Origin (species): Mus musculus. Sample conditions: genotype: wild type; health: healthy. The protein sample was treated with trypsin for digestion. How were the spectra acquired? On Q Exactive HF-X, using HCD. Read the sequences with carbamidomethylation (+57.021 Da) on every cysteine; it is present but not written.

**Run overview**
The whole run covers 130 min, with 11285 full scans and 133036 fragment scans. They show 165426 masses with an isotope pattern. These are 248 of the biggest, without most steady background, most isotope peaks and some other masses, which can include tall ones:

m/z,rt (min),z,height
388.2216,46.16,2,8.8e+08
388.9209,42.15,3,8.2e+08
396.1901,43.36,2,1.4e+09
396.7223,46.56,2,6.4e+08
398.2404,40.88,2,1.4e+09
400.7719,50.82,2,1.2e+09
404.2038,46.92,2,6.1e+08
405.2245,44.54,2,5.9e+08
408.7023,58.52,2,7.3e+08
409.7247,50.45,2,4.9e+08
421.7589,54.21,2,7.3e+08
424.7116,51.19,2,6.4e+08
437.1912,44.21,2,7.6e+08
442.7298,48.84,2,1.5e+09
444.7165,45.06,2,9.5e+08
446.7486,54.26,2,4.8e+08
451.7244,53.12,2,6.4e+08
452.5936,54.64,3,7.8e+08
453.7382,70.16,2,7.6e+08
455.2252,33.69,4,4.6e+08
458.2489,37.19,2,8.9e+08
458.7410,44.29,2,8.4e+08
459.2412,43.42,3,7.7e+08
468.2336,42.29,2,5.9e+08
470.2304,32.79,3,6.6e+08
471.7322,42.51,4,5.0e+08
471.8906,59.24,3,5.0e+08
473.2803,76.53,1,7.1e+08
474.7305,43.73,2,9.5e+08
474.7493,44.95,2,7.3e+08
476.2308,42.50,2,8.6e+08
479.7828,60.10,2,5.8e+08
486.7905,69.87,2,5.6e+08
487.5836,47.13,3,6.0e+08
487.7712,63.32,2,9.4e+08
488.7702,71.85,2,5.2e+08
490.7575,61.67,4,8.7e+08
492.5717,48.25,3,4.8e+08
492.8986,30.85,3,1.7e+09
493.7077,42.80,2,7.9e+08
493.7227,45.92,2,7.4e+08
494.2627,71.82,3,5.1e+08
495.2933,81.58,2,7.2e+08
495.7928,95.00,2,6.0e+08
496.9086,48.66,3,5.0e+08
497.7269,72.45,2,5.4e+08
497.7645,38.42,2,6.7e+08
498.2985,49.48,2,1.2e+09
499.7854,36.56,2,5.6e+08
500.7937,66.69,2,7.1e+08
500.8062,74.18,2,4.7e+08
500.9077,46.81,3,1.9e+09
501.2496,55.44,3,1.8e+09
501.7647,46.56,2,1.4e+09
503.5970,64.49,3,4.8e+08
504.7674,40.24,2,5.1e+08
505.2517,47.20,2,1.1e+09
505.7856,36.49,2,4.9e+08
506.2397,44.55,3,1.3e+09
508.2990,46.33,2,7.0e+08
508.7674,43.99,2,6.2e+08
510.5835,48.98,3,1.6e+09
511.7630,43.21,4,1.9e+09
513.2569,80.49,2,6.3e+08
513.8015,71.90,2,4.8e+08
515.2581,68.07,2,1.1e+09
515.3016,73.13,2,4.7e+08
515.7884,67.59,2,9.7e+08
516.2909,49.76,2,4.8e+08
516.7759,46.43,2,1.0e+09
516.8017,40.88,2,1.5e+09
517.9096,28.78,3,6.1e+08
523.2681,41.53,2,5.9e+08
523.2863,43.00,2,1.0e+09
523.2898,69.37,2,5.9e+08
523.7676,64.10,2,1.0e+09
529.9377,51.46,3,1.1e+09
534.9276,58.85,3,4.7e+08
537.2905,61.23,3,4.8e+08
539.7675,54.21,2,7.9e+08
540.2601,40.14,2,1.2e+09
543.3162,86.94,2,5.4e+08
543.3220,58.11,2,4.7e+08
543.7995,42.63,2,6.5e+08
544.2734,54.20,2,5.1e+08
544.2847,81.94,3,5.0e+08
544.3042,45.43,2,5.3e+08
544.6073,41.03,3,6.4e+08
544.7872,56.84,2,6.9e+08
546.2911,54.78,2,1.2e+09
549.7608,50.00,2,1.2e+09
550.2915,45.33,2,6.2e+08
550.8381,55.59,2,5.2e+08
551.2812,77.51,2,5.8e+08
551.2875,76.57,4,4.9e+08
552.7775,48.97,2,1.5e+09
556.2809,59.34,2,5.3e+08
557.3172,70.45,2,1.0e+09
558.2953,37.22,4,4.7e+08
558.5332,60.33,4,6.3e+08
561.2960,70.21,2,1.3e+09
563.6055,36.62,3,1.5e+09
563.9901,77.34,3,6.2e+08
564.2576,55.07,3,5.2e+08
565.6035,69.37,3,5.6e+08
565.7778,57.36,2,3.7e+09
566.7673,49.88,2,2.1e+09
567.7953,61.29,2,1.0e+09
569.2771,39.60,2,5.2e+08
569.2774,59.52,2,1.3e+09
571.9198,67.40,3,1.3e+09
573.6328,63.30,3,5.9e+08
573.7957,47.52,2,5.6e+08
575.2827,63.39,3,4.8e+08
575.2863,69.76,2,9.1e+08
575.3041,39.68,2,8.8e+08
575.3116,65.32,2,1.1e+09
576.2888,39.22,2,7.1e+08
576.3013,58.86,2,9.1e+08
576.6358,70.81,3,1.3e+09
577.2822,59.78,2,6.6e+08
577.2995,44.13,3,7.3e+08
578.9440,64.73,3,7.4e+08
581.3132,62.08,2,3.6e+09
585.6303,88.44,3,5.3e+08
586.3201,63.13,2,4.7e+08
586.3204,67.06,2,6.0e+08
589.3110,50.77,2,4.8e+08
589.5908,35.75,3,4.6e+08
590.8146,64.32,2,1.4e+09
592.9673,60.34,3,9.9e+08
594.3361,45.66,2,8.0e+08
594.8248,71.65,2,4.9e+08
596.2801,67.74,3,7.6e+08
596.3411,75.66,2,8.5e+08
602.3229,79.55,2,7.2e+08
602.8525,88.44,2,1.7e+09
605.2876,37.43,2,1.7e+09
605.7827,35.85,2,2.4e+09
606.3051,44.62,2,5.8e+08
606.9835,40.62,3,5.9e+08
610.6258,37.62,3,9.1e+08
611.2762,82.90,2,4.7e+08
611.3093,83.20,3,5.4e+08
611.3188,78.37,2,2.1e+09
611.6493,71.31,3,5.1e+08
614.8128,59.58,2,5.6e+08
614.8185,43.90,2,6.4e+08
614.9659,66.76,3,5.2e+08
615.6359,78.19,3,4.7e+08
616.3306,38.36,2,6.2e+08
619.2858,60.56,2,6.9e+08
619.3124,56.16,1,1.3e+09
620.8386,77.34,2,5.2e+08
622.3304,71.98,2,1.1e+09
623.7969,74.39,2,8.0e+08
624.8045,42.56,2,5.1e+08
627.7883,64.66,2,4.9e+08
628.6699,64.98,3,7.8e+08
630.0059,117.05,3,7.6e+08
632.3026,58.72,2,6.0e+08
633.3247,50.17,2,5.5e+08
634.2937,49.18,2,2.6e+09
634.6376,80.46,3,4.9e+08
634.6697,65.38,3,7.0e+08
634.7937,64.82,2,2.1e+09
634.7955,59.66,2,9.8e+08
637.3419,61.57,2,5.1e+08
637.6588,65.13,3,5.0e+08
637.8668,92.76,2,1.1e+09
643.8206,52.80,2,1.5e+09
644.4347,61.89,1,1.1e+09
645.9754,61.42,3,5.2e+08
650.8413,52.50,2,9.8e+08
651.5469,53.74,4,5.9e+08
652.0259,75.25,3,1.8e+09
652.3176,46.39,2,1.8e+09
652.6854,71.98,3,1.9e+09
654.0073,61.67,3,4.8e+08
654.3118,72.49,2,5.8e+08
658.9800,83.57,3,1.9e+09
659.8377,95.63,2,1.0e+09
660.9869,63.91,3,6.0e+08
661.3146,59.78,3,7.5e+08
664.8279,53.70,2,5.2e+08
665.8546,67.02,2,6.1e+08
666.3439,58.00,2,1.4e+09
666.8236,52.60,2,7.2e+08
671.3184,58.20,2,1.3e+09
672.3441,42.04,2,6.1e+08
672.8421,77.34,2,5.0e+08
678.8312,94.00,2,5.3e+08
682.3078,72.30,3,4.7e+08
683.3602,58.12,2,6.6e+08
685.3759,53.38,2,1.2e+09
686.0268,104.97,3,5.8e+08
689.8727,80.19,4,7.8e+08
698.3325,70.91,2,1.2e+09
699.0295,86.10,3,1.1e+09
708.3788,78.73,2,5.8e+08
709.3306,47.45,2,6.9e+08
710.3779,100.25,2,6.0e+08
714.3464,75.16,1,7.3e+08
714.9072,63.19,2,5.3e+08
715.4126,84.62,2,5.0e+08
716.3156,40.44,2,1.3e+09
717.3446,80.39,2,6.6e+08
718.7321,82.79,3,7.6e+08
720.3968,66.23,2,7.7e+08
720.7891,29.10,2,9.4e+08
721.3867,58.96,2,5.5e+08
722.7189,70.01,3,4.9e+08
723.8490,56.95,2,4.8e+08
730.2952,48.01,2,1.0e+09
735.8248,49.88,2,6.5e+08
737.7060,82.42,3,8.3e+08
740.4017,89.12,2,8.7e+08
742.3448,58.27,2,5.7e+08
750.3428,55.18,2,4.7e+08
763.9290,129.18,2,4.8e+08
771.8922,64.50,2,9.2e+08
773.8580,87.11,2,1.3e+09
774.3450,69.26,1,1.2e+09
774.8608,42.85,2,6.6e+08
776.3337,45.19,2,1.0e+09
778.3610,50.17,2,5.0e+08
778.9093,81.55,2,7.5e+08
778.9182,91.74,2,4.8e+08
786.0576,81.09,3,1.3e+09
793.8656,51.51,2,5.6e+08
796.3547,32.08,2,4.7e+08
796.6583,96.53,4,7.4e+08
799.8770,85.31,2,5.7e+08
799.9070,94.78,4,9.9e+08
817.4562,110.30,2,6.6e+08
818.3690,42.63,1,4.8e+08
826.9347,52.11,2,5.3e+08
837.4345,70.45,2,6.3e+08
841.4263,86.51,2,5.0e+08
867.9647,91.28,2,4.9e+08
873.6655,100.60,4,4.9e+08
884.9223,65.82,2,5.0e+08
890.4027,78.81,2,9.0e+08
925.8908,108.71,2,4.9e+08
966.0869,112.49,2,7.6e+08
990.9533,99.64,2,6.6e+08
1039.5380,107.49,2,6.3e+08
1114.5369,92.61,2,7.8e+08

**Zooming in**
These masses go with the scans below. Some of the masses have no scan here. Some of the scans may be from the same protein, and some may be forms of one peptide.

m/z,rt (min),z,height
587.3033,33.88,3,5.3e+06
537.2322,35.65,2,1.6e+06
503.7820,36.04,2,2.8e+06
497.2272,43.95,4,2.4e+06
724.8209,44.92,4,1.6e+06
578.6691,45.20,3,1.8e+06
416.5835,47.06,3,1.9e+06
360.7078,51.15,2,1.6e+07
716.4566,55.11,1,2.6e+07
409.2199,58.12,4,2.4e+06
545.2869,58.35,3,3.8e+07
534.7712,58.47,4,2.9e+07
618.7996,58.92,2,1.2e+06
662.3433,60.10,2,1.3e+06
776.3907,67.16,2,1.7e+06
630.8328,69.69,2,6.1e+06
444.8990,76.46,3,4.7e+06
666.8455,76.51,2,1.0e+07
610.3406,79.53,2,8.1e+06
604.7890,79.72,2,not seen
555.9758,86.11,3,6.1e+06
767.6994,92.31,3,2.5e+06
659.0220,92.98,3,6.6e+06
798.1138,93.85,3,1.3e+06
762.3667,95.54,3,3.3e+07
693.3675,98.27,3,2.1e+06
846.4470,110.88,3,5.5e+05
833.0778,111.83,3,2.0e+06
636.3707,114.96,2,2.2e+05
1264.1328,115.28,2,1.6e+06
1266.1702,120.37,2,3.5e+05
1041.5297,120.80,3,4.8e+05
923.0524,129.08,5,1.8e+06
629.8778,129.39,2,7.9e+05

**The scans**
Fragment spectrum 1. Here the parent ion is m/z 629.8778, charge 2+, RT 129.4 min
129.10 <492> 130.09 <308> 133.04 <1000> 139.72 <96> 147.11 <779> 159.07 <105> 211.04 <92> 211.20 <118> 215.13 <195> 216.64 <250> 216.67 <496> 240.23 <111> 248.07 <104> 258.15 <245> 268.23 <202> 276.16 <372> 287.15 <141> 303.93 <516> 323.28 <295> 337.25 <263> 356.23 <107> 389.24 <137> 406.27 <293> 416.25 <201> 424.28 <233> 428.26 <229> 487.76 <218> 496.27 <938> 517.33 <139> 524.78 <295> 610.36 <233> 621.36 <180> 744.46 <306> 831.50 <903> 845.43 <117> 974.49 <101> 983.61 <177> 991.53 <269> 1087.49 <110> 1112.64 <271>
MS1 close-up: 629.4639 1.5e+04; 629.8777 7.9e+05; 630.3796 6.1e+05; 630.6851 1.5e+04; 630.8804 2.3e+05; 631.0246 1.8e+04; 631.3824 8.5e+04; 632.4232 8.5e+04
Potential peptides:
- [Myristoyl]-GCSLNKLEK | 90%
Annotated peaks:
mz,ion
133.04,immonium C(cam)
496.27,y8++
831.50,y7+
147.11,y1+
129.10,y1-H2O+
276.16,y2+
130.09,y1-NH3+
744.46,y6+
1112.64,b8+
991.53,y8+
258.15,y2-H2O+
610.36,b4-H2O+
428.26,b2+
487.76,y8-NH3++
268.23,b1+
416.25,y7++
621.36,precursor-NH3++
983.61,b7+
517.33,y4+
389.24,y3+
240.23,a1+
356.23,internal LNK
974.49,y8-NH3+

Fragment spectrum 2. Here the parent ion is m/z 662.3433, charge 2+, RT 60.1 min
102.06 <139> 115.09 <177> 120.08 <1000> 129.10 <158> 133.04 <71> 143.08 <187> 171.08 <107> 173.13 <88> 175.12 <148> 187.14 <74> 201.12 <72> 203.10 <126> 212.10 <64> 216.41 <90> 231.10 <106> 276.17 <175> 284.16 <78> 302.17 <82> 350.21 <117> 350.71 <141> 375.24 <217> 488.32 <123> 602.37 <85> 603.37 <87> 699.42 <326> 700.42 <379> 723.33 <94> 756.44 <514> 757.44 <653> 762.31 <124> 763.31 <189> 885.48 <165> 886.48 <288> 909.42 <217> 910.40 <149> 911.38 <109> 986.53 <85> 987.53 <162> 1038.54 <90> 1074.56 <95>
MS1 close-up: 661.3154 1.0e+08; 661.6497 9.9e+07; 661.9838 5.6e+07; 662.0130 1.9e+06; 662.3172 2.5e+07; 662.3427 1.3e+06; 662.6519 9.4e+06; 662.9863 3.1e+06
Potential peptides:
- SLTISVDSASTSR | 90%
Annotated peaks:
mz,ion
909.42,y9+
175.12,y1+
723.33,y7+
173.13,a2+
302.17,b3+
284.16,b3-H2O+
201.12,b2+
Probable co-eluting peptide: AADKDTCFSTEGPNLVTR (3+), giving b2+ 143.08, y2+ 276.17, y3+ 375.24, y4+ 488.32, y6+ 699.42, y7+ 756.44, b7+ 762.31, y8+ 885.48, y9+ 986.53

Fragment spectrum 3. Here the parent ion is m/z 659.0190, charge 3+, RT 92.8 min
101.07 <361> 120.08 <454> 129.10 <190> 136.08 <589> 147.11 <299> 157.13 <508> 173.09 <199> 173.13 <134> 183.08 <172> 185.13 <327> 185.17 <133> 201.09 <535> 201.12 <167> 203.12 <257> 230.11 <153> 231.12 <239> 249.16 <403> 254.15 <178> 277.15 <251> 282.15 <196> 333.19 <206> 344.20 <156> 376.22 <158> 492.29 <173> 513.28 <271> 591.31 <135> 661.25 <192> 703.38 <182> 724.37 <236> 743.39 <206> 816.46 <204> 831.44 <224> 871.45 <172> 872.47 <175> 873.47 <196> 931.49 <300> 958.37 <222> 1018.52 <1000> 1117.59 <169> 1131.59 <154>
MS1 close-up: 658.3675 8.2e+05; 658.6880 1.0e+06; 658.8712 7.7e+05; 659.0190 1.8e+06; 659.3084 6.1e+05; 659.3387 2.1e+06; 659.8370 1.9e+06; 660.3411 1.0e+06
Potential peptides:
- LAQTLSTQLFQMVHTQK as its M+1 isotope | 60%
- LAQ[Deamidated]TLSTQLFQMVHTQK | 30%
Annotated peaks for the leading candidate:
mz,ion
1018.52,y8+
157.13,a2+
120.08,immonium F
101.07,immonium Q
185.13,b2+
147.11,y1+
513.28,y4+
724.37,y12++
831.44,y14++
743.39,y6+
129.10,y1-H2O+
871.45,y7+
376.22,y3+
1131.59,y9+

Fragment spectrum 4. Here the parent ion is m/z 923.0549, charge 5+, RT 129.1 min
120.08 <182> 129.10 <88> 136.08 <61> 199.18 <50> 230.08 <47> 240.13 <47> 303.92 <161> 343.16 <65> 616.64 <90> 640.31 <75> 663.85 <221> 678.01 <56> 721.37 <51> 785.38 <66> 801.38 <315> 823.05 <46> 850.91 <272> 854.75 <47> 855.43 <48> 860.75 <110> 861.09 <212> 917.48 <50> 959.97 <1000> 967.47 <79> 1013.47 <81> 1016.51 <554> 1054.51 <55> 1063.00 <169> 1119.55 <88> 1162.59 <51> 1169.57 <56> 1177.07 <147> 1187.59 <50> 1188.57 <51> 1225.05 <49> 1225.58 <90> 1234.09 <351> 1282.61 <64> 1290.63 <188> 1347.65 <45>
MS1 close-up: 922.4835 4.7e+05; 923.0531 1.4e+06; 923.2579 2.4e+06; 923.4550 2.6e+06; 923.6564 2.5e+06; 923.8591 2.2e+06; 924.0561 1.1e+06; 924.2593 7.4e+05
Potential peptides:
- EKMTVLQNYFEQNRDEVLDNLLAFVCDIRPEIHENYR | 90%
Annotated peaks:
mz,ion
959.97,y15++
1016.51,y16++
1234.09,b20++
801.38,y12++
850.91,y13++
663.85,y10++
861.09,b21+++ M+1
1290.63,b21++
120.08,immonium F
1063.00,b17++
1177.07,b19++
860.75,b21+++
1225.58,b20-NH3++
616.64,y14+++
1119.55,b18++
1013.47,b16++
640.31,y15+++
343.16,internal LDN
136.08,immonium Y
678.01,y16+++
1054.51,b17-NH3++
721.37,y11++
1187.59,y19++
230.08,internal DN
240.13,b2-H2O+
823.05,b20+++

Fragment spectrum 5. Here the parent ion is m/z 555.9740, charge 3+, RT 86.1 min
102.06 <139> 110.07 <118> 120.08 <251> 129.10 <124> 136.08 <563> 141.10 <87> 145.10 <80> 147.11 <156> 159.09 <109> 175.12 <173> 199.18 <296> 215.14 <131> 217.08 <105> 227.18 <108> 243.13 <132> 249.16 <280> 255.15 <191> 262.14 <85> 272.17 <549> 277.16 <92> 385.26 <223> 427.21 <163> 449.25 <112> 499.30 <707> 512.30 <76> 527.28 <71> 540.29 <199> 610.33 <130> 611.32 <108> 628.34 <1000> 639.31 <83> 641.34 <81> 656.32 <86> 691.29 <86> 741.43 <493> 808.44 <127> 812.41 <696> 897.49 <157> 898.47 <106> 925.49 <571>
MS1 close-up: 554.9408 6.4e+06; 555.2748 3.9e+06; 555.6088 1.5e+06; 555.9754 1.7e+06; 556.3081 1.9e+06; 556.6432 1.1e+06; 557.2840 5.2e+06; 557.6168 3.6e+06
Potential peptides:
- AFAHITGGGLLENIPR | 99%
Annotated peaks:
mz,ion
628.34,y5+
499.30,y4+
812.41,b9+
925.49,b10+
272.17,y2+
741.43,y6+
199.18,internal LL-CO
120.08,immonium F
385.26,y3+
540.29,b5+
255.15,y2-NH3+
175.12,y1+
427.21,b4+
897.49,a10+
102.06,immonium E
243.13,internal LE
215.14,internal IT
610.33,y5-H2O+
110.07,immonium H
227.18,internal LL
611.32,y5-NH3+
641.34,b6+
512.30,a5+

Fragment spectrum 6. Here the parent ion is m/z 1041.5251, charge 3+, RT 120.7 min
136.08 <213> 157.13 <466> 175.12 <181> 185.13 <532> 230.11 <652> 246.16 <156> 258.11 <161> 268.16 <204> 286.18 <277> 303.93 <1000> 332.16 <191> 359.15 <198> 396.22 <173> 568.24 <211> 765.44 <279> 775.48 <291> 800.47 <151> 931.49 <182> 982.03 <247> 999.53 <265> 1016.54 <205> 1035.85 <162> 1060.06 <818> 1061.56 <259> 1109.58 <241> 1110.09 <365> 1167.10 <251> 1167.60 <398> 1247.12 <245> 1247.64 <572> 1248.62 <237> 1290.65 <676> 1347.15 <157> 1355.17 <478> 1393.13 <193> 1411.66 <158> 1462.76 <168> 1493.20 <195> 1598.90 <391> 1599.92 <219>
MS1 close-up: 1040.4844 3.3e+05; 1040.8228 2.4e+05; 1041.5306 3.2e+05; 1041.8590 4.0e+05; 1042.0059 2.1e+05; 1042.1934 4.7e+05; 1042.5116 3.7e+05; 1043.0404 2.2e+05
Potential peptides:
- ALTQESCDVSAVLSQAMEALQDRPVLYK | 90%
Annotated peaks:
mz,ion
1060.06,y19++
1290.65,y23++
230.11,internal TQ
185.13,b2+
1355.17,y24++
157.13,a2+
1167.60,y21++ M+1
1110.09,y20++ M+1
775.48,y6+
286.18,b3+
1167.10,y21++
1247.12,y22++
1109.58,y20++
136.08,immonium Y
1016.54,y18++
268.16,b3-H2O+
359.15,internal TQE
931.49,y16++
396.22,b4-H2O+
1462.76,y12+
1035.85,precursor-NH3+++

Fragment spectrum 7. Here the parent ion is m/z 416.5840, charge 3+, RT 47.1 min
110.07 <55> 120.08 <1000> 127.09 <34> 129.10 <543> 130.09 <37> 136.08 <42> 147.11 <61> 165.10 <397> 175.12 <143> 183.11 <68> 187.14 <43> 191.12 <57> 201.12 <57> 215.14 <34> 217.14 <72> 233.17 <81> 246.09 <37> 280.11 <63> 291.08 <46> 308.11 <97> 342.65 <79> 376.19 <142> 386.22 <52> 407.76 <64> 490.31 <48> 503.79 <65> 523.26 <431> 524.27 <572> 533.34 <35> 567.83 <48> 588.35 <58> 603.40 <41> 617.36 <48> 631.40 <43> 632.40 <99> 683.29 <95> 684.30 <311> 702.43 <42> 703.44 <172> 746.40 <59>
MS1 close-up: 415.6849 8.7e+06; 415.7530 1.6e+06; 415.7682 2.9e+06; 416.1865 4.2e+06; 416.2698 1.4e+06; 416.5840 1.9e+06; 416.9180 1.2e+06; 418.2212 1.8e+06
Potential peptides:
- LKFLEENKVK | 99%
Annotated peaks:
mz,ion
120.08,immonium F
129.10,y1-H2O+
503.79,y8++
147.11,y1+
746.40,y6+
567.83,y9++
617.36,y5+
130.09,y1-NH3+

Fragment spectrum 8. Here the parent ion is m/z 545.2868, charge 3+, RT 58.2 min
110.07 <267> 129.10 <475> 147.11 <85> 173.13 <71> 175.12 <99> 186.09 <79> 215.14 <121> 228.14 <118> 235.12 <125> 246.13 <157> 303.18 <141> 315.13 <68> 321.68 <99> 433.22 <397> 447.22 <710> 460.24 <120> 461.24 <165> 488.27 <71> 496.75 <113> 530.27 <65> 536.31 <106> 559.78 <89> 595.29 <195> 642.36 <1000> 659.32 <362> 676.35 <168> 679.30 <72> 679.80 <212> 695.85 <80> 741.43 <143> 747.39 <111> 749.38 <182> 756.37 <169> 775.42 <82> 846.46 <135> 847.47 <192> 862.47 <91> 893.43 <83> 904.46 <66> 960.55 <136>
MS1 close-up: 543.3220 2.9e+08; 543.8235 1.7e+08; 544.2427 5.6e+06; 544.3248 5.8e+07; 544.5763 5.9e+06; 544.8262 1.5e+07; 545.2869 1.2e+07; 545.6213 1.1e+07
Potential peptides:
- RFPEEPHVPLEQR | 99%
Annotated peaks:
mz,ion
642.36,y5+
447.22,b7++
659.32,b5+
110.07,immonium H
756.37,b6+
741.43,y6+
303.18,y2+
235.12,internal PH
496.75,b8++
321.68,y5++
175.12,y1+
893.43,b7+
488.27,y8++
530.27,b4+

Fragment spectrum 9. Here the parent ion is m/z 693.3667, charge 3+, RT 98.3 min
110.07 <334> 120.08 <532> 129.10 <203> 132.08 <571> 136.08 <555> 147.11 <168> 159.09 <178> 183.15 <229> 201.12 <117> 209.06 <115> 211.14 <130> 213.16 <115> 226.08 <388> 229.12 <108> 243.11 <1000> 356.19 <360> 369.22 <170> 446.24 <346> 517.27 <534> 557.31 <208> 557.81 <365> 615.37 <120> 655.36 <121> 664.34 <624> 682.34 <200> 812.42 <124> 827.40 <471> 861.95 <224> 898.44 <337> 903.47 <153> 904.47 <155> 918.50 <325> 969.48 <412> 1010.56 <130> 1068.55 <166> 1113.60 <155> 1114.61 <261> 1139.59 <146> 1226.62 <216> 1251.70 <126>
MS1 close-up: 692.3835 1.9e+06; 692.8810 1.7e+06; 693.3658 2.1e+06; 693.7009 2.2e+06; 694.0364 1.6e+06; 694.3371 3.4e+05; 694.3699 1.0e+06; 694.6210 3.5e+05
Potential peptides:
- NQLVLFHSAVAAYFAGNQK | 99%
Annotated peaks:
mz,ion
243.11,b2+
664.34,y6+
136.08,immonium Y
517.27,y5+
120.08,immonium F
827.40,y7+
969.48,y9+
226.08,b2-NH3+
356.19,b3+
446.24,y4+
898.44,y8+
110.07,immonium H
918.50,y17++
861.95,y16++
1226.62,y12+
129.10,y1-H2O+
682.34,y13++
147.11,y1+
1068.55,y10+
1139.59,y11+
1251.70,b12+
812.42,y15++
213.16,internal LV

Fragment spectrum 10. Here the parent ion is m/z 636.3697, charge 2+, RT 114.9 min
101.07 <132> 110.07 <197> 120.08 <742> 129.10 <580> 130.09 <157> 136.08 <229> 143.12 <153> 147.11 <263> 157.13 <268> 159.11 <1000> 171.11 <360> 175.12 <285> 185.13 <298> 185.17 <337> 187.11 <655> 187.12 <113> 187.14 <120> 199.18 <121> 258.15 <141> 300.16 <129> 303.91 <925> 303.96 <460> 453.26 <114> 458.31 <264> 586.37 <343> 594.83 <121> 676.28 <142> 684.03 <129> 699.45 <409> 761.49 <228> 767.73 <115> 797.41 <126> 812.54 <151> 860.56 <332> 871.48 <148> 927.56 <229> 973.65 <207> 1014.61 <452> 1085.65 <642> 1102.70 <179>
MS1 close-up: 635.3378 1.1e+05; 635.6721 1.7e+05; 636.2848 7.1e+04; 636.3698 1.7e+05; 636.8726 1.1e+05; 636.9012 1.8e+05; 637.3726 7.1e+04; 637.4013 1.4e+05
Potential peptides:
- SVASDLLQGLLR | 99%
Annotated peaks:
mz,ion
159.11,a2+
187.11,b2+
1085.65,y10+
1014.61,y9+
699.45,y6+
586.37,y5+
175.12,y1+
458.31,y4+
927.56,y8+
812.54,y7+
258.15,b3+
101.07,immonium Q
797.41,b8-NH3+

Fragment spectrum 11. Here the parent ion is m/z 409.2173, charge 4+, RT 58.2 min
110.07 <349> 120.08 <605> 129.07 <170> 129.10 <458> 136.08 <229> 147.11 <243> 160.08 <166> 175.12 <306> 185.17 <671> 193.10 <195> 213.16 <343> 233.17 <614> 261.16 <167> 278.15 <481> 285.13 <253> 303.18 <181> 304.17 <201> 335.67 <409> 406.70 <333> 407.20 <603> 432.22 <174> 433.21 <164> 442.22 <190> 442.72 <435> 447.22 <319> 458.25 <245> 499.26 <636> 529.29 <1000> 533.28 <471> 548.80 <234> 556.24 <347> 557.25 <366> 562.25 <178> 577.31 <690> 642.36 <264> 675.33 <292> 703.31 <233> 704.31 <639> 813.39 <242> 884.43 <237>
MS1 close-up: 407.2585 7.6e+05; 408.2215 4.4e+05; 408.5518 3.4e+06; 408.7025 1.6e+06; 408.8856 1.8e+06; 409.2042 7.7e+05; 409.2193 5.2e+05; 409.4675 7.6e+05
The same neutral mass as scan 8, in a different charge state and at about the same time. Shared peaks include that scan's b7++, y1+, y2+ and y5+.
Potential peptides:
- RFPEEPHVPLEQR | 90%
Annotated peaks:
mz,ion
120.08,immonium F
110.07,immonium H
447.22,b7++
175.12,y1+
642.36,y5+
303.18,y2+
432.22,y3+

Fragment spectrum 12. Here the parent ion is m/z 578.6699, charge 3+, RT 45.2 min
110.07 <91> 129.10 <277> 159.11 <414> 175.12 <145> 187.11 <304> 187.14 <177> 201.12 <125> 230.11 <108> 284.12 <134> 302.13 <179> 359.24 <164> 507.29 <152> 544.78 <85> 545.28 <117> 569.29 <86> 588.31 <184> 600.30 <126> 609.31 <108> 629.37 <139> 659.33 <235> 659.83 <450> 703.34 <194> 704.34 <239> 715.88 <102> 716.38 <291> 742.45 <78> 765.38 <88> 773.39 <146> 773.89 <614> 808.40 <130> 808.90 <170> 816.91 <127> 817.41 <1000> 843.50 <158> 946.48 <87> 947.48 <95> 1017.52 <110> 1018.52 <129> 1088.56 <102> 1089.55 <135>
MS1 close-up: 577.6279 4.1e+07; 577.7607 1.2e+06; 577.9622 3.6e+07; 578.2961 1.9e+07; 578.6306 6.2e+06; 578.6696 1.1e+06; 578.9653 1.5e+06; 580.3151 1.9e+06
Potential peptides:
- TLHQSKPVTITVQGPK | 60%
Annotated peaks:
mz,ion
129.10,y1-H2O+
187.14,a2+
843.50,y8+
507.29,y14+++
629.37,y6+
110.07,immonium H
742.45,y7+

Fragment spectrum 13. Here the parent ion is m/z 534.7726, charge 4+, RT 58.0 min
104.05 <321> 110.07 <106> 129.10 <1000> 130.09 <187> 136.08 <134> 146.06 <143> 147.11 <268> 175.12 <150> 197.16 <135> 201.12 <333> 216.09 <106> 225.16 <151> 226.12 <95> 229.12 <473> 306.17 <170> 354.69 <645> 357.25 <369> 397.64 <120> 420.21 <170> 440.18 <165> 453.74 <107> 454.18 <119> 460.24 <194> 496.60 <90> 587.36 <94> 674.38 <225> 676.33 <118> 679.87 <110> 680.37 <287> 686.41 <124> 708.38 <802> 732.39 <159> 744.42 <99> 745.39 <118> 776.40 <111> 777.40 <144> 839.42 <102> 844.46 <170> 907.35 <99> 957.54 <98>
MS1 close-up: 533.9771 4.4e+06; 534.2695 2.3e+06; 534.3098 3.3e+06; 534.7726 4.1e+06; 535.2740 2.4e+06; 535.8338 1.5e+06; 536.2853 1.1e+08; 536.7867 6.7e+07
Potential peptides:
- [Acetyl]-MEHHCGLITSNKETVPLK | 90%
Annotated peaks:
mz,ion
129.10,y1-H2O+
357.25,y3+
104.05,immonium M
147.11,y1+
130.09,y1-NH3+
146.06,a1+
686.41,y6+
397.64,b6++
110.07,immonium H
907.35,b7+

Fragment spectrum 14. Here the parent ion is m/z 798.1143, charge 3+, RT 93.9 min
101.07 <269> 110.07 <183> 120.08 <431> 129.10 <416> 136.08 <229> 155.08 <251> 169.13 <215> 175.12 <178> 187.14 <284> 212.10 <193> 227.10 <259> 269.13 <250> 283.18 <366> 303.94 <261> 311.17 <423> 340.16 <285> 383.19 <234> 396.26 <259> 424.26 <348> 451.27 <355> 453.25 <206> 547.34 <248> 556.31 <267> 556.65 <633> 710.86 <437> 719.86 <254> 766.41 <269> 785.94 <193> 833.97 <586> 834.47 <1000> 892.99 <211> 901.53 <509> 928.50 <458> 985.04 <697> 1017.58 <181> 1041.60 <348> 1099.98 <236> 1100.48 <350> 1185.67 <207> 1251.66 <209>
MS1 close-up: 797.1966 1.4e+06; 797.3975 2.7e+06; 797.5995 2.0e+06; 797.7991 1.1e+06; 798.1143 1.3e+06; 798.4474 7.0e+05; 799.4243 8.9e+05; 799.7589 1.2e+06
Potential peptides:
- GGPVILADEIKNPAMEKLELVR | 90%
Annotated peaks:
mz,ion
985.04,y17++
928.50,y16++
311.17,b4+
283.18,a4+
1041.60,y18++
424.26,b5+
396.26,a5+
892.99,y15++
1185.67,y10+
212.10,b3+
1017.58,y8+
175.12,y1+

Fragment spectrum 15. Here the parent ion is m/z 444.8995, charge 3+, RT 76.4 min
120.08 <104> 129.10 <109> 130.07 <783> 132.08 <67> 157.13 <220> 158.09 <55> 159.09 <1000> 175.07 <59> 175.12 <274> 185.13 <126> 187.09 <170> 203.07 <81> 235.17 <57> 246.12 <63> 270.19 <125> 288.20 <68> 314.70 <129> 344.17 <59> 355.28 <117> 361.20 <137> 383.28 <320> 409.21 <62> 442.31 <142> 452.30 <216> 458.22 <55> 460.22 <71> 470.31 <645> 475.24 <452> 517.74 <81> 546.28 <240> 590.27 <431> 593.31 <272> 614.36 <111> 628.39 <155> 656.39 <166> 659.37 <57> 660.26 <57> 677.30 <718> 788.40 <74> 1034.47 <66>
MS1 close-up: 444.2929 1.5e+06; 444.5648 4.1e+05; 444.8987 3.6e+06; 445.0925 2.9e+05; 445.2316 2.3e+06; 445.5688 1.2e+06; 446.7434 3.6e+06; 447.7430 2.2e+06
Potential peptides:
- RLLSWSDNWR | 99%
Annotated peaks:
mz,ion
159.09,immonium W
677.30,y5+
470.31,b4+
475.24,y3+
590.27,y4+
383.28,b3+
175.12,y1+
452.30,b4-H2O+
656.39,b5+
628.39,a5+
442.31,a4+
361.20,y2+
270.19,b2+
355.28,a3+
203.07,internal SD
344.17,y2-NH3+
175.07,internal SD-CO
458.22,y3-NH3+
158.09,y1-NH3+
Probable co-eluting peptide: LALDMEIHAYR (3+), giving b2+ 185.13, y4+ 546.28, y5+ 659.37, y6+ 788.40, y8+ 1034.47

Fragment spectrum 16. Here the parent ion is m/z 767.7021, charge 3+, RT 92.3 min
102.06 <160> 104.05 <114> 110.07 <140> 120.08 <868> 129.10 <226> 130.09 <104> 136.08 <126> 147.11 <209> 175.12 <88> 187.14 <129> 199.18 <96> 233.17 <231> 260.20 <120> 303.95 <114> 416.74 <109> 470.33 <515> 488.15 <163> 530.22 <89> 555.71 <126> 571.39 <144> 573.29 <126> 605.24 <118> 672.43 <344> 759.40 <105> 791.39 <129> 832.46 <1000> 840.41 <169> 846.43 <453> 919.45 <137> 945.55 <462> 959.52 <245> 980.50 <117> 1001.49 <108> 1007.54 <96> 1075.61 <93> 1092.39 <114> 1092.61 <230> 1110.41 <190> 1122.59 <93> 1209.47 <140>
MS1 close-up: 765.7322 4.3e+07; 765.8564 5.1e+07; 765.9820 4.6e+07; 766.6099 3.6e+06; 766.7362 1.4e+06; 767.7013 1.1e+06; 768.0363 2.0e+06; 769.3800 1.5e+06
Potential peptides:
- EM[Oxidation]NDMKDTEVFICTTPLLK | 85%
- EMNDM[Oxidation]KDTEVFICTTPLLK | 15%
Annotated peaks for the leading candidate:
mz,ion
832.46,y7+
120.08,immonium F
470.33,y4+
945.55,y8+
672.43,y6+
1092.61,y9+
129.10,y1-H2O+
147.11,y1+
1110.41,b9+
488.15,b4-H2O+
102.06,a1+
571.39,y5+
1209.47,b10+
187.14,y3++
555.71,b9++
260.20,y2+
605.24,b10++
104.05,immonium M
1092.39,b9-H2O+
416.74,y7++
130.09,y1-NH3+

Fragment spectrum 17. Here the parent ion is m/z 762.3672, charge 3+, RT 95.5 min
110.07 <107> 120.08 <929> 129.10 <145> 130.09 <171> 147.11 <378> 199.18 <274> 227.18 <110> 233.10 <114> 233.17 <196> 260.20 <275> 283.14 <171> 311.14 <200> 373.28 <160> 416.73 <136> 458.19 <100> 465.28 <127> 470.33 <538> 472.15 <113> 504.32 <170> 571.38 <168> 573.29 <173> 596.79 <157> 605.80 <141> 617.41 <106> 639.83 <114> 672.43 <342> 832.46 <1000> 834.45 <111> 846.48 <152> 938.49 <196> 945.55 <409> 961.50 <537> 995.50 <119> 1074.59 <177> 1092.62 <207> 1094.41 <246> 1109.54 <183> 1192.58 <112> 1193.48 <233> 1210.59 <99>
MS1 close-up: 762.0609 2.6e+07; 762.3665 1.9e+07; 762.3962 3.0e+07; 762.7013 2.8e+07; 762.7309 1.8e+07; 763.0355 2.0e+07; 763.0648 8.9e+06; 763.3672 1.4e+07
Relative to scan 16, this peptide measures about 16.00 Da lighter. Recurring here: that scan's y2+, y4+, y5+, y6+, y7+, y7++, y8+ and y9+. Moved by the same mass: scan 16's b9+ to 1094.41, b10+ to 1193.48.
Potential peptides:
- EMNDMKDTEVFICTTPLLK | 99%
Annotated peaks:
mz,ion
832.46,y7+
120.08,immonium F
470.33,y4+
945.55,y8+
147.11,y1+
672.43,y6+
260.20,y2+
199.18,internal LL-CO
1094.41,b9+
1193.48,b10+
1092.62,y9+
130.09,y1-NH3+
571.38,y5+
373.28,y3+
129.10,y1-H2O+
416.73,y7++
233.10,a2+
472.15,b4-H2O+
227.18,internal LL

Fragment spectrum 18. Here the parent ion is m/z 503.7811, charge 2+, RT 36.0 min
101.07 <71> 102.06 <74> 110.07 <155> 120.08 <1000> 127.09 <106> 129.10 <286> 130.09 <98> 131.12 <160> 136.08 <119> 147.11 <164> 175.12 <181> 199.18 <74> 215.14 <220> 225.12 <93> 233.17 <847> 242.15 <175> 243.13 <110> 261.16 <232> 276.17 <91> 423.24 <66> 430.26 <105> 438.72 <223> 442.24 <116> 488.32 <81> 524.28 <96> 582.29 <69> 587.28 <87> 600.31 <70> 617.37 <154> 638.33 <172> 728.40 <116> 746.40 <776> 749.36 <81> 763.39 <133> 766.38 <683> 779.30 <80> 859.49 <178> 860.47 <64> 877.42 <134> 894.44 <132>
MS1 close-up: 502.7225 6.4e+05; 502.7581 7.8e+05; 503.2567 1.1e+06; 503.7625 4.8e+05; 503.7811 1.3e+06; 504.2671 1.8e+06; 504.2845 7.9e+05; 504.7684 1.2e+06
Relative to scan 7, the neutral mass is about 241.18 Da lighter. Shared peaks include that scan's y1+, y5+ and y6+.
Potential peptides:
- FLEENKVK | 99%
Annotated peaks:
mz,ion
120.08,immonium F
233.17,a2+
746.40,y6+
129.10,y1-H2O+
261.16,b2+
859.49,y7+
147.11,y1+
617.37,y5+
728.40,y6-H2O+
130.09,y1-NH3+
488.32,y4+
102.06,immonium E
Probable co-eluting peptide: IQQNTFTR (2+), giving y1+ 175.12, b2+ 242.15, y2+ 276.17, y3+ 423.24, y5+ 638.33, y6+ 766.38, y7+ 894.44

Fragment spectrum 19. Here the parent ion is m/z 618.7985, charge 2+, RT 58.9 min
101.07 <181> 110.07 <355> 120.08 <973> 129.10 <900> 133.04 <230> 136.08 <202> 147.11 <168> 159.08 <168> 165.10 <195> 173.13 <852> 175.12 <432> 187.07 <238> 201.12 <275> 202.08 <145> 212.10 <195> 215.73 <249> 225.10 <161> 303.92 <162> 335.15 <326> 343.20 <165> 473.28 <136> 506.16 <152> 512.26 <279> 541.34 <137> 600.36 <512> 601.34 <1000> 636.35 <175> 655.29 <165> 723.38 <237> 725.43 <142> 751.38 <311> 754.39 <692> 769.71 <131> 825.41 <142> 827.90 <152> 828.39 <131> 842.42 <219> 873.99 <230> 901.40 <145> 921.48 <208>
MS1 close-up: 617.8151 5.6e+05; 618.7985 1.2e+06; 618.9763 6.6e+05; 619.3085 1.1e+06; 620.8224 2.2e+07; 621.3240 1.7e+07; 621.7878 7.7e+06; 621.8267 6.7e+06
Potential peptides:
- GEEGLDYGGIAR | 65%
- GEEGLDYGGLAR | 30%
Annotated peaks for the leading candidate:
mz,ion
175.12,y1+
751.38,y7+
187.07,b2+
921.48,y9+
136.08,immonium Y
636.35,y6+
159.08,a2+
473.28,y5+

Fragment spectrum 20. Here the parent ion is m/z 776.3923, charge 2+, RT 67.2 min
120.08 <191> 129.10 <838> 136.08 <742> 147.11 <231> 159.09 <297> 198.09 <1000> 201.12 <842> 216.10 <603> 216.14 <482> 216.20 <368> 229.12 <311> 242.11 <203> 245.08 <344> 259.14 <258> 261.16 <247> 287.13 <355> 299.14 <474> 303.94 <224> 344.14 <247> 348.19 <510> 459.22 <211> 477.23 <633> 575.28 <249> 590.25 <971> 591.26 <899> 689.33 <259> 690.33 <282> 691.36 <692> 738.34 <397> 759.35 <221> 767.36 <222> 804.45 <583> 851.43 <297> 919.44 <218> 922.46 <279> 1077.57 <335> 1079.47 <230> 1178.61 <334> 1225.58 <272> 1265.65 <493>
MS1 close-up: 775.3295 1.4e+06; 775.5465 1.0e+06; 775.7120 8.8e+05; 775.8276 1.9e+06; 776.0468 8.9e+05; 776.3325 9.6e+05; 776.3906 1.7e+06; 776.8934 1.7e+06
Potential peptides:
- GSAASTCILTIESKN | 99%
Annotated peaks:
mz,ion
198.09,b3-H2O+
691.36,y6+
477.23,y4+
216.10,b3+
804.45,y7+
348.19,y3+
1265.65,y11+
287.13,b4+
1077.57,y9+
1178.61,y10+
259.14,a4+
261.16,y2+
459.22,y4-H2O+
Probable co-eluting peptide: WAEDQALYAEEAR (2+), giving y5+ 575.28, y6+ 738.34, y7+ 851.43, y8+ 922.46

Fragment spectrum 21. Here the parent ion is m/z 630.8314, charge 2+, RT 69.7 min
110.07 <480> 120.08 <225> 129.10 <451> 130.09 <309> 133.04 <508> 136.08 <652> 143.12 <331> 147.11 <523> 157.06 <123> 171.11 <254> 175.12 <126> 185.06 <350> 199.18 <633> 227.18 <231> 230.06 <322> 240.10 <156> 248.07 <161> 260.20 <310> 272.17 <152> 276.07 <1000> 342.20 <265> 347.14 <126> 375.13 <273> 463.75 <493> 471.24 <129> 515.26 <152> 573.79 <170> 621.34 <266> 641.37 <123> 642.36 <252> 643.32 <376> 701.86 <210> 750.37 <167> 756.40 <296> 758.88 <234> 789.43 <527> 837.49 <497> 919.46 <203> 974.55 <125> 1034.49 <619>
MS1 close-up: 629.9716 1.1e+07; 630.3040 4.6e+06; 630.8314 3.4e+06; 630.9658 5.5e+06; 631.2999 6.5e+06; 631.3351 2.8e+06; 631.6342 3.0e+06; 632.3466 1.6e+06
Potential peptides:
- LLDYLQENPR | 99%
Annotated peaks:
mz,ion
136.08,immonium Y
199.18,a2+
1034.49,y8+
643.32,y5+
756.40,y6+
342.20,b3+
227.18,b2+
919.46,y7+
272.17,y2+
515.26,y4+
175.12,y1+
Probable co-eluting peptide: CDVNGQNEHPVFAYLK (3+), giving y1+ 147.11, y2+ 260.20, b2+ 276.07, b3+ 375.13, y5+ 641.37, y7+ 837.49, y8+ 974.55

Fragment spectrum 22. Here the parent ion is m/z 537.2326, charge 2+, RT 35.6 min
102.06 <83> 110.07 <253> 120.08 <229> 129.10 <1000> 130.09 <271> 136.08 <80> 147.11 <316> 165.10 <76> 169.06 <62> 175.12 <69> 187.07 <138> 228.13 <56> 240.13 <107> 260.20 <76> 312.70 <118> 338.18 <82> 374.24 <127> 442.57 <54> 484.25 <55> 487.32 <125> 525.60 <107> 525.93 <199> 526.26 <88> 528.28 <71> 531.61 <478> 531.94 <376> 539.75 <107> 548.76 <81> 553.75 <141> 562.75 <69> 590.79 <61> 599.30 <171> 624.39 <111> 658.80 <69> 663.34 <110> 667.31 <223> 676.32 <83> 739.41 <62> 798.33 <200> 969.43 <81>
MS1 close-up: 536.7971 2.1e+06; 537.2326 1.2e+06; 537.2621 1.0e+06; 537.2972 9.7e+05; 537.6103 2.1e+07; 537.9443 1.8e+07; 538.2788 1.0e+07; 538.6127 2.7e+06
Potential peptides:
- FQSEDEYR | 75%
Annotated peaks:
mz,ion
120.08,immonium F
798.33,y6+
102.06,immonium E
338.18,y2+
136.08,immonium Y
175.12,y1+

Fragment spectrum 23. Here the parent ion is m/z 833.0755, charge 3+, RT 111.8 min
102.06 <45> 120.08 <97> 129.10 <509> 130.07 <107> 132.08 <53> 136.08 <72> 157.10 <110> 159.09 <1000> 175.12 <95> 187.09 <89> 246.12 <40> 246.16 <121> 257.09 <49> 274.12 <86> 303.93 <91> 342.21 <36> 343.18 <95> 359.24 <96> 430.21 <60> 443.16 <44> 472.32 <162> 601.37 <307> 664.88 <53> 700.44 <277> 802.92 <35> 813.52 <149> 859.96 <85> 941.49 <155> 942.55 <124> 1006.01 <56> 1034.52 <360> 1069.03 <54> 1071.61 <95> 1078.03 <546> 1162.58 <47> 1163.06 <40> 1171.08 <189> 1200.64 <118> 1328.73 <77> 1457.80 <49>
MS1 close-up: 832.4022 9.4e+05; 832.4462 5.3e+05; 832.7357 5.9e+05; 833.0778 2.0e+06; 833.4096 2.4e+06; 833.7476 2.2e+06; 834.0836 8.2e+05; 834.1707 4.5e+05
Potential peptides:
- GVWSGEYNFEKEEELVELLAR | 90%
Annotated peaks:
mz,ion
159.09,immonium W
1078.03,y18++
129.10,a2+
1034.52,y17++
601.37,y5+
700.44,y6+
1171.08,y19++
472.32,y4+
941.49,y15++
813.52,y7+
942.55,y8+
246.16,y2+
1200.64,y10+
157.10,b2+
120.08,immonium F
359.24,y3+
1071.61,y9+
343.18,b3+
175.12,y1+
274.12,internal WS
859.96,y14++
1328.73,y11+
136.08,immonium Y
430.21,b4+
1006.01,y16++
1069.03,y18-H2O++
664.88,y11++
1457.80,y12+
1162.58,y19-NH3++
102.06,immonium E
246.12,internal WS-CO
342.21,y3-NH3+
802.92,y13++

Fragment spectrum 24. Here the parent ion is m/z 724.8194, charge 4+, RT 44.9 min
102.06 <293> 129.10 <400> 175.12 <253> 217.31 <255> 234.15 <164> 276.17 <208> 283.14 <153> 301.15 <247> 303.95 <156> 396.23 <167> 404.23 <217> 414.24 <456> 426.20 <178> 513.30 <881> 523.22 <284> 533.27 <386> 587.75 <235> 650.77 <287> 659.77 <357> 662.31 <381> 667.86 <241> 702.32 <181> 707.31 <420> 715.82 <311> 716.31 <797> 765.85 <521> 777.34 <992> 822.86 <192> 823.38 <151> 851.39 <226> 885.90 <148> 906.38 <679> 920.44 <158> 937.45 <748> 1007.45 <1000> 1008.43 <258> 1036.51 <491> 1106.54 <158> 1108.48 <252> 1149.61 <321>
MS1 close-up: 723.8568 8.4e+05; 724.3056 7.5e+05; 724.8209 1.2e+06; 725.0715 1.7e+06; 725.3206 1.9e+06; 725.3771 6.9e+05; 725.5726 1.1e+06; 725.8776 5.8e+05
Potential peptides:
- KREDEEEEEGSIVNGSTTEDEEQTR | 99%
Annotated peaks:
mz,ion
777.34,y6+
716.31,b12++
906.38,y7+
765.85,b13++
707.31,b19+++
533.27,y4+
662.31,y5+
659.77,b11++
102.06,immonium E
650.77,b11-H2O++
523.22,b8++
175.12,y1+
1108.48,y9+
587.75,b9++
851.39,b15++
404.23,y3+
276.17,y2+
822.86,b14++
885.90,b16-H2O++
Probable co-eluting peptide: DGKLVSESSDVVSK (2+), giving y2+ 234.15, b3+ 301.15, b4+ 414.24, b5+ 513.30, y9+ 937.45, y10+ 1036.51, y11+ 1149.61

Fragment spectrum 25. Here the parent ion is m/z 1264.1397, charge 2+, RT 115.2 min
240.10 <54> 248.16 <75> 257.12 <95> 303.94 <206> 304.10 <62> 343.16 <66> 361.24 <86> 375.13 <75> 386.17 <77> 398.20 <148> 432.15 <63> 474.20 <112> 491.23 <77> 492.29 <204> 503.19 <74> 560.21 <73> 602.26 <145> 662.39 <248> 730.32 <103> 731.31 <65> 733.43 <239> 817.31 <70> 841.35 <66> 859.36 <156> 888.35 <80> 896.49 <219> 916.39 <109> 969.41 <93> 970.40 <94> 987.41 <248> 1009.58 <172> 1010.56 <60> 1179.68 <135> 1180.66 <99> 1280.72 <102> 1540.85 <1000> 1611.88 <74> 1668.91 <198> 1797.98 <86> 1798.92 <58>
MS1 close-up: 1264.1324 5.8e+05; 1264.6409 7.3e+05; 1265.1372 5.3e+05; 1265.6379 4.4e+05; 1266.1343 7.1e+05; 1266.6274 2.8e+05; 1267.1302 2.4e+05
Potential peptides:
- AVDGMQQEGAPYTGILYAGIMLTK | 99%
Annotated peaks:
mz,ion
1540.85,y14+
662.39,y6+
987.41,b10+
733.43,y7+
896.49,y8+
492.29,y4+
1668.91,y16+
1009.58,y9+
859.36,b8+
602.26,b6+
1179.68,y11+
474.20,b5+
916.39,b9+
730.32,b7+
1280.72,y12+
257.12,internal QQ
970.40,b10-NH3+
969.41,b10-H2O+
361.24,y3+
386.17,internal QQE
248.16,y2+
1611.88,y15+
343.16,b4+
841.35,b8-H2O+
432.15,internal DGMQ
304.10,internal DGM

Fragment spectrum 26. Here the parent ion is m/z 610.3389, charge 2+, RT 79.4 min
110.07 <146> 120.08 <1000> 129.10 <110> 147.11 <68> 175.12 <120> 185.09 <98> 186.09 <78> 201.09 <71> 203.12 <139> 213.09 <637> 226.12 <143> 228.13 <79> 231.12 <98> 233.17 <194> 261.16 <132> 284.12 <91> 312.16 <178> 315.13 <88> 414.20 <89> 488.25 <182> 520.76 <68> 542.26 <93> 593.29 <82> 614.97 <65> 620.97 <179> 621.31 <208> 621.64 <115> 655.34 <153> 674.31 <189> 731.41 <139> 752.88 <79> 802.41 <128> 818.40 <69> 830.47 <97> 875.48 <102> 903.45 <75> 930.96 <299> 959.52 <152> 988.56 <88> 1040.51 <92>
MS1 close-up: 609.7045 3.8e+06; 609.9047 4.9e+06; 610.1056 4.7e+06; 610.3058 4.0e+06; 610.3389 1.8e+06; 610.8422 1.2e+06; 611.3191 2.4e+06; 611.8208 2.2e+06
Potential peptides:
- LFEVTTLSGPR | 90%
Annotated peaks:
mz,ion
120.08,immonium F
233.17,a2+
959.52,y9+
731.41,y7+
261.16,b2+
175.12,y1+
830.47,y8+
Probable co-eluting peptide: GGAEVQIFAPDVPQMHVIDHTKGEPSER (5+), giving b3+ 186.09, b4+ 315.13, b5+ 414.20, y4+ 488.25, b6+ 542.26, b7+ 655.34, y6+ 674.31, b8+ 802.41, y8+ 903.45, y9+ 1040.51

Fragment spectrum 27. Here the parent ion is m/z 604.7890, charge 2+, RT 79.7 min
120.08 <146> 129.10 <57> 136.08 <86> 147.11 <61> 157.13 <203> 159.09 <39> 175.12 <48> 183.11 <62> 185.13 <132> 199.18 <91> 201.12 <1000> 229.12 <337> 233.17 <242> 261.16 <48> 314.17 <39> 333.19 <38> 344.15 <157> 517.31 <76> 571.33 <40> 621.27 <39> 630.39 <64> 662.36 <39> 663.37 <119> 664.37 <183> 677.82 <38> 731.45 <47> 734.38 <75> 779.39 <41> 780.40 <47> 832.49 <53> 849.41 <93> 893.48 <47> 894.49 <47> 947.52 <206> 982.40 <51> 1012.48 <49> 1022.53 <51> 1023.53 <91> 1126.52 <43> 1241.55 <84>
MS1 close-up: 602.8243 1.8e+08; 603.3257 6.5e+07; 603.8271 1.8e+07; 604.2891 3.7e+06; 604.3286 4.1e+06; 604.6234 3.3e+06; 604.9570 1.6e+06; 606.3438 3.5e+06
Potential peptides:
- LLSW[Dioxidation]SDNWR | 20%
- LLSWSDNW[Dioxidation]R | 20%
Annotated peaks for the leading candidate:
mz,ion
199.18,a2+
982.40,y7+
175.12,y1+
159.09,immonium W

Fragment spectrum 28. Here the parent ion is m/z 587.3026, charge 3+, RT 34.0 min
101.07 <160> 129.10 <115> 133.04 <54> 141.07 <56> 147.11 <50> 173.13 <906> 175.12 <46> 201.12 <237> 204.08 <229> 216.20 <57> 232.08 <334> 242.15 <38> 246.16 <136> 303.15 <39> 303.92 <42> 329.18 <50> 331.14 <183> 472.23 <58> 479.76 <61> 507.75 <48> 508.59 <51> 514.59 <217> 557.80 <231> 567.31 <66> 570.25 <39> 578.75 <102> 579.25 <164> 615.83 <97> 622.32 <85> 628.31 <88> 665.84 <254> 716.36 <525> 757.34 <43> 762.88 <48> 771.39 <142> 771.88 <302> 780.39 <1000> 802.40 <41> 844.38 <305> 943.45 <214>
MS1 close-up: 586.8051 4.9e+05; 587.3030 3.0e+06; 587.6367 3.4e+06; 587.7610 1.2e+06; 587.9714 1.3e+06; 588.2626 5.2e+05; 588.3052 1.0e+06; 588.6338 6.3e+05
Potential peptides:
- TVQTSEGVRPTAASEAR | 99%
Annotated peaks:
mz,ion
780.39,y15++
173.13,a2+
716.36,y14++
771.88,y15-NH3++
665.84,y13++
201.12,b2+
557.80,y11++
101.07,immonium Q
771.39,y15-H2O++
246.16,y2+
622.32,y12++
479.76,b9++
329.18,b3+
175.12,y1+

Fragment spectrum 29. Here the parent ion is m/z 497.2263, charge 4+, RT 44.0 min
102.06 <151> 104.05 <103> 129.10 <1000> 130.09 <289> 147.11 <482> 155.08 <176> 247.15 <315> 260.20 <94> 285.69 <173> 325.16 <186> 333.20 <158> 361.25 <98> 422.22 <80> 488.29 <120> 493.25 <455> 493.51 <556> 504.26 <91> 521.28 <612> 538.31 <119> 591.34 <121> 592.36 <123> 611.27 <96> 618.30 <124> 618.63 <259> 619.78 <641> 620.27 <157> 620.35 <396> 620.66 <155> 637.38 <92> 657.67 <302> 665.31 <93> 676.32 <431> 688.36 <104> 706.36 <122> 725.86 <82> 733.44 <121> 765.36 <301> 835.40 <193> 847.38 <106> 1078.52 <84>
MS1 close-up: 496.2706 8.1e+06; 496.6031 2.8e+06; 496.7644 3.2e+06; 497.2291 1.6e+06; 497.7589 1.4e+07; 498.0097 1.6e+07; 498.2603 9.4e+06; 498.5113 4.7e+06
Potential peptides:
- EAENFHEDDDVDVRPAK | 60%
Annotated peaks:
mz,ion
129.10,y1-H2O+
147.11,y1+
130.09,y1-NH3+
285.69,y5++
102.06,a1+
Probable co-eluting peptide: QGRPVVICDKEDTETIK (4+), giving y2+ 260.20, y3+ 361.25, b5+ 538.31, y5+ 591.34, b6+ 637.38, y6+ 706.36, y7+ 835.40, y9+ 1078.52

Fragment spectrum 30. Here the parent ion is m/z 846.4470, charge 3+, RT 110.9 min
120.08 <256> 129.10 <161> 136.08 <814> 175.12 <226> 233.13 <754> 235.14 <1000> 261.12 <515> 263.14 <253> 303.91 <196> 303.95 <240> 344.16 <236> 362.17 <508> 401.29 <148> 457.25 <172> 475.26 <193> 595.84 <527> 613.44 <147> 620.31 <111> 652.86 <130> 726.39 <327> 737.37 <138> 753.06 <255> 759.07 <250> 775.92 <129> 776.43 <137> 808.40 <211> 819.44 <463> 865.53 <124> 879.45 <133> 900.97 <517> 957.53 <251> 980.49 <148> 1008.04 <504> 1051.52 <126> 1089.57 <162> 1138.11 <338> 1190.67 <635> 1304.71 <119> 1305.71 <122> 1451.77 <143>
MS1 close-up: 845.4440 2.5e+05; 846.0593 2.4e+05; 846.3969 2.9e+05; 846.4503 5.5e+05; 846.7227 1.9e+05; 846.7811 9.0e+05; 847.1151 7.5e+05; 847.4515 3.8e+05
Potential peptides:
- YVPYTLYSVFNPNNHDLVLIR | 99%
Annotated peaks:
mz,ion
235.14,a2+
136.08,immonium Y
233.13,internal PY-CO
1190.67,y10+
595.84,y10++
900.97,y15++
261.12,internal PY
362.17,internal PYT
1008.04,y17++
819.44,y14++
1138.11,y19++
726.39,y12++
120.08,immonium F
263.14,b2+
957.53,y16++
759.07,y19+++
344.16,internal PYT-H2O
175.12,y1+
475.26,internal PYTL
1089.57,y18++
401.29,y3+
613.44,y5+
1451.77,y12+
776.43,y13++ M+1
652.86,y11++
775.92,y13++
865.53,y7+
1305.71,y11+ M+1
1304.71,y11+

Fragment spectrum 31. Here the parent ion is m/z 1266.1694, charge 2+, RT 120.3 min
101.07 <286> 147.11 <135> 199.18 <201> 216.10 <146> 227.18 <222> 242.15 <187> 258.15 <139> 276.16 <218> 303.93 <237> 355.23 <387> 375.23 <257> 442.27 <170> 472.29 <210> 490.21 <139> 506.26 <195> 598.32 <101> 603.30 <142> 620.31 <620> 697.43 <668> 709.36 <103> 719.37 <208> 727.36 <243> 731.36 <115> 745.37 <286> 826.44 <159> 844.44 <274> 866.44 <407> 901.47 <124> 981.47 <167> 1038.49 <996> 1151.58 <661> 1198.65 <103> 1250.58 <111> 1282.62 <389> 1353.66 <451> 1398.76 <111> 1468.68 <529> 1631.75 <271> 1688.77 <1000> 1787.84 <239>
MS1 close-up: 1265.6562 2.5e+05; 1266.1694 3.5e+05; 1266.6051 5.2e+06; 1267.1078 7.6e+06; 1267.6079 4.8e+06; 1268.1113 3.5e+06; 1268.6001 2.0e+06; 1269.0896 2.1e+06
Potential peptides:
- FALQCAVDNISLSWDLPPGLSVK as its M+1 isotope | 55%
Annotated peaks:
mz,ion
697.43,y7+
101.07,immonium Q
147.11,y1+
1398.76,y13+
1198.65,y11+

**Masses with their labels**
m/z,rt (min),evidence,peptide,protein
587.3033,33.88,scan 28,TVQTSEGVRPTAASEAR,Afg1l
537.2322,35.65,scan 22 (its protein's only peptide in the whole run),FQSEDEYR (uncertain),"Jmy, if the peptide is right (rests on one peptide)"
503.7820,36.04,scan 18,FLEENKVK,Arfip1
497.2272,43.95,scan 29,EAENFHEDDDVDVRPAK (uncertain),"Nexn, if the peptide is right"
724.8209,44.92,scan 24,KREDEEEEEGSIVNGSTTEDEEQTR,Nexn
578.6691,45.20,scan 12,TLHQSKPVTITVQGPK (uncertain),"Fcgr2, if the peptide is right"
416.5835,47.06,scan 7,LKFLEENKVK,Arfip1
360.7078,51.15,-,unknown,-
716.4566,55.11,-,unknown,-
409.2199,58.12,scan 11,RFPEEPHVPLEQR,Nt5c
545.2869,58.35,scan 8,RFPEEPHVPLEQR,Nt5c
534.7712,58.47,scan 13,[Acetyl]-MEHHCGLITSNKETVPLK,Vwa5a
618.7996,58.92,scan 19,GEEGLDYGGIAR (I or L uncertain),Wwp2 (or a close relative)
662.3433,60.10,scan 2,SLTISVDSASTSR,Myo7b
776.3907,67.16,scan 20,GSAASTCILTIESKN,a variant or close relative of Nexn
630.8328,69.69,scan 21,LLDYLQENPR,Bcl10
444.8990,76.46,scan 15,RLLSWSDNWR,Nt5c
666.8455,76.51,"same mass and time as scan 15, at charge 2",RLLSWSDNWR,Nt5c
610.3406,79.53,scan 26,LFEVTTLSGPR,Myo7b
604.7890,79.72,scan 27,LLSW[Dioxidation]SDNWR (only a guess),"Nt5c, if the peptide is right"
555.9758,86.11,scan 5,AFAHITGGGLLENIPR,Gart
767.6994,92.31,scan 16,EM[Oxidation]NDMKDTEVFICTTPLLK (site uncertain),Nt5c
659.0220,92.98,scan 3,LAQTLSTQLFQMVHTQK as its M+1 isotope (uncertain),Arfip1
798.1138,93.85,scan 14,GGPVILADEIKNPAMEKLELVR,Arfip1
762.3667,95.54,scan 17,EMNDMKDTEVFICTTPLLK,Nt5c
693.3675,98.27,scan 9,NQLVLFHSAVAAYFAGNQK,Arfip1
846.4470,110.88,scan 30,YVPYTLYSVFNPNNHDLVLIR,Hgfac
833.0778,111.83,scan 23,GVWSGEYNFEKEEELVELLAR,Myo7b
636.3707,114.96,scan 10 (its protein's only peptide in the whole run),SVASDLLQGLLR,Dqx1 (rests on one peptide)
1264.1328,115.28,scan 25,AVDGMQQEGAPYTGILYAGIMLTK,Gart
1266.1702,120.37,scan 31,FALQCAVDNISLSWDLPPGLSVK as its M+1 isotope (uncertain),"Vwa5a, if the peptide is right"
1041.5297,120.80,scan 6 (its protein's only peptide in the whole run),ALTQESCDVSAVLSQAMEALQDRPVLYK,Cog6 (rests on one peptide)
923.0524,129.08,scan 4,EKMTVLQNYFEQNRDEVLDNLLAFVCDIRPEIHENYR,Atp6v1g1
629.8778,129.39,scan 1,[Myristoyl]-GCSLNKLEK,Rftn1

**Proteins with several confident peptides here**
- Scans 2, 23 and 26: 3 peptides of Unconventional myosin-VIIb (Myo7b, Q99MZ6). These scans cover residues 1205-1217, 1310-1330 and 1408-1418 of its 2113 residues.
- Scans 3, 7, 9, 14 and 18: 5 peptides of Arfaptin-1 (Arfip1, G5E8V9). These scans cover residues 108-129, 178-194, 315-324 and 328-346 of its 373 residues.
- Scans 5 and 25: 2 peptides of Trifunctional purine biosynthetic protein adenosine-3 (Gart, Q64737). These scans cover residues 258-281 and 677-692 of its 1010 residues.
- Scans 8, 11, 15, 16 and 17: 3 peptides of 5'(3')-deoxyribonucleotidase, cytosolic type (Nt5c, Q9JM14). These scans cover residues 31-43, 88-106 and 181-190 of its 200 residues. Scan 27 may belong here too.
- Scans 20 and 24: 2 peptides of Nexilin (Nexn, Q7TPW1) or of its close relatives. Scan 29 may belong here too.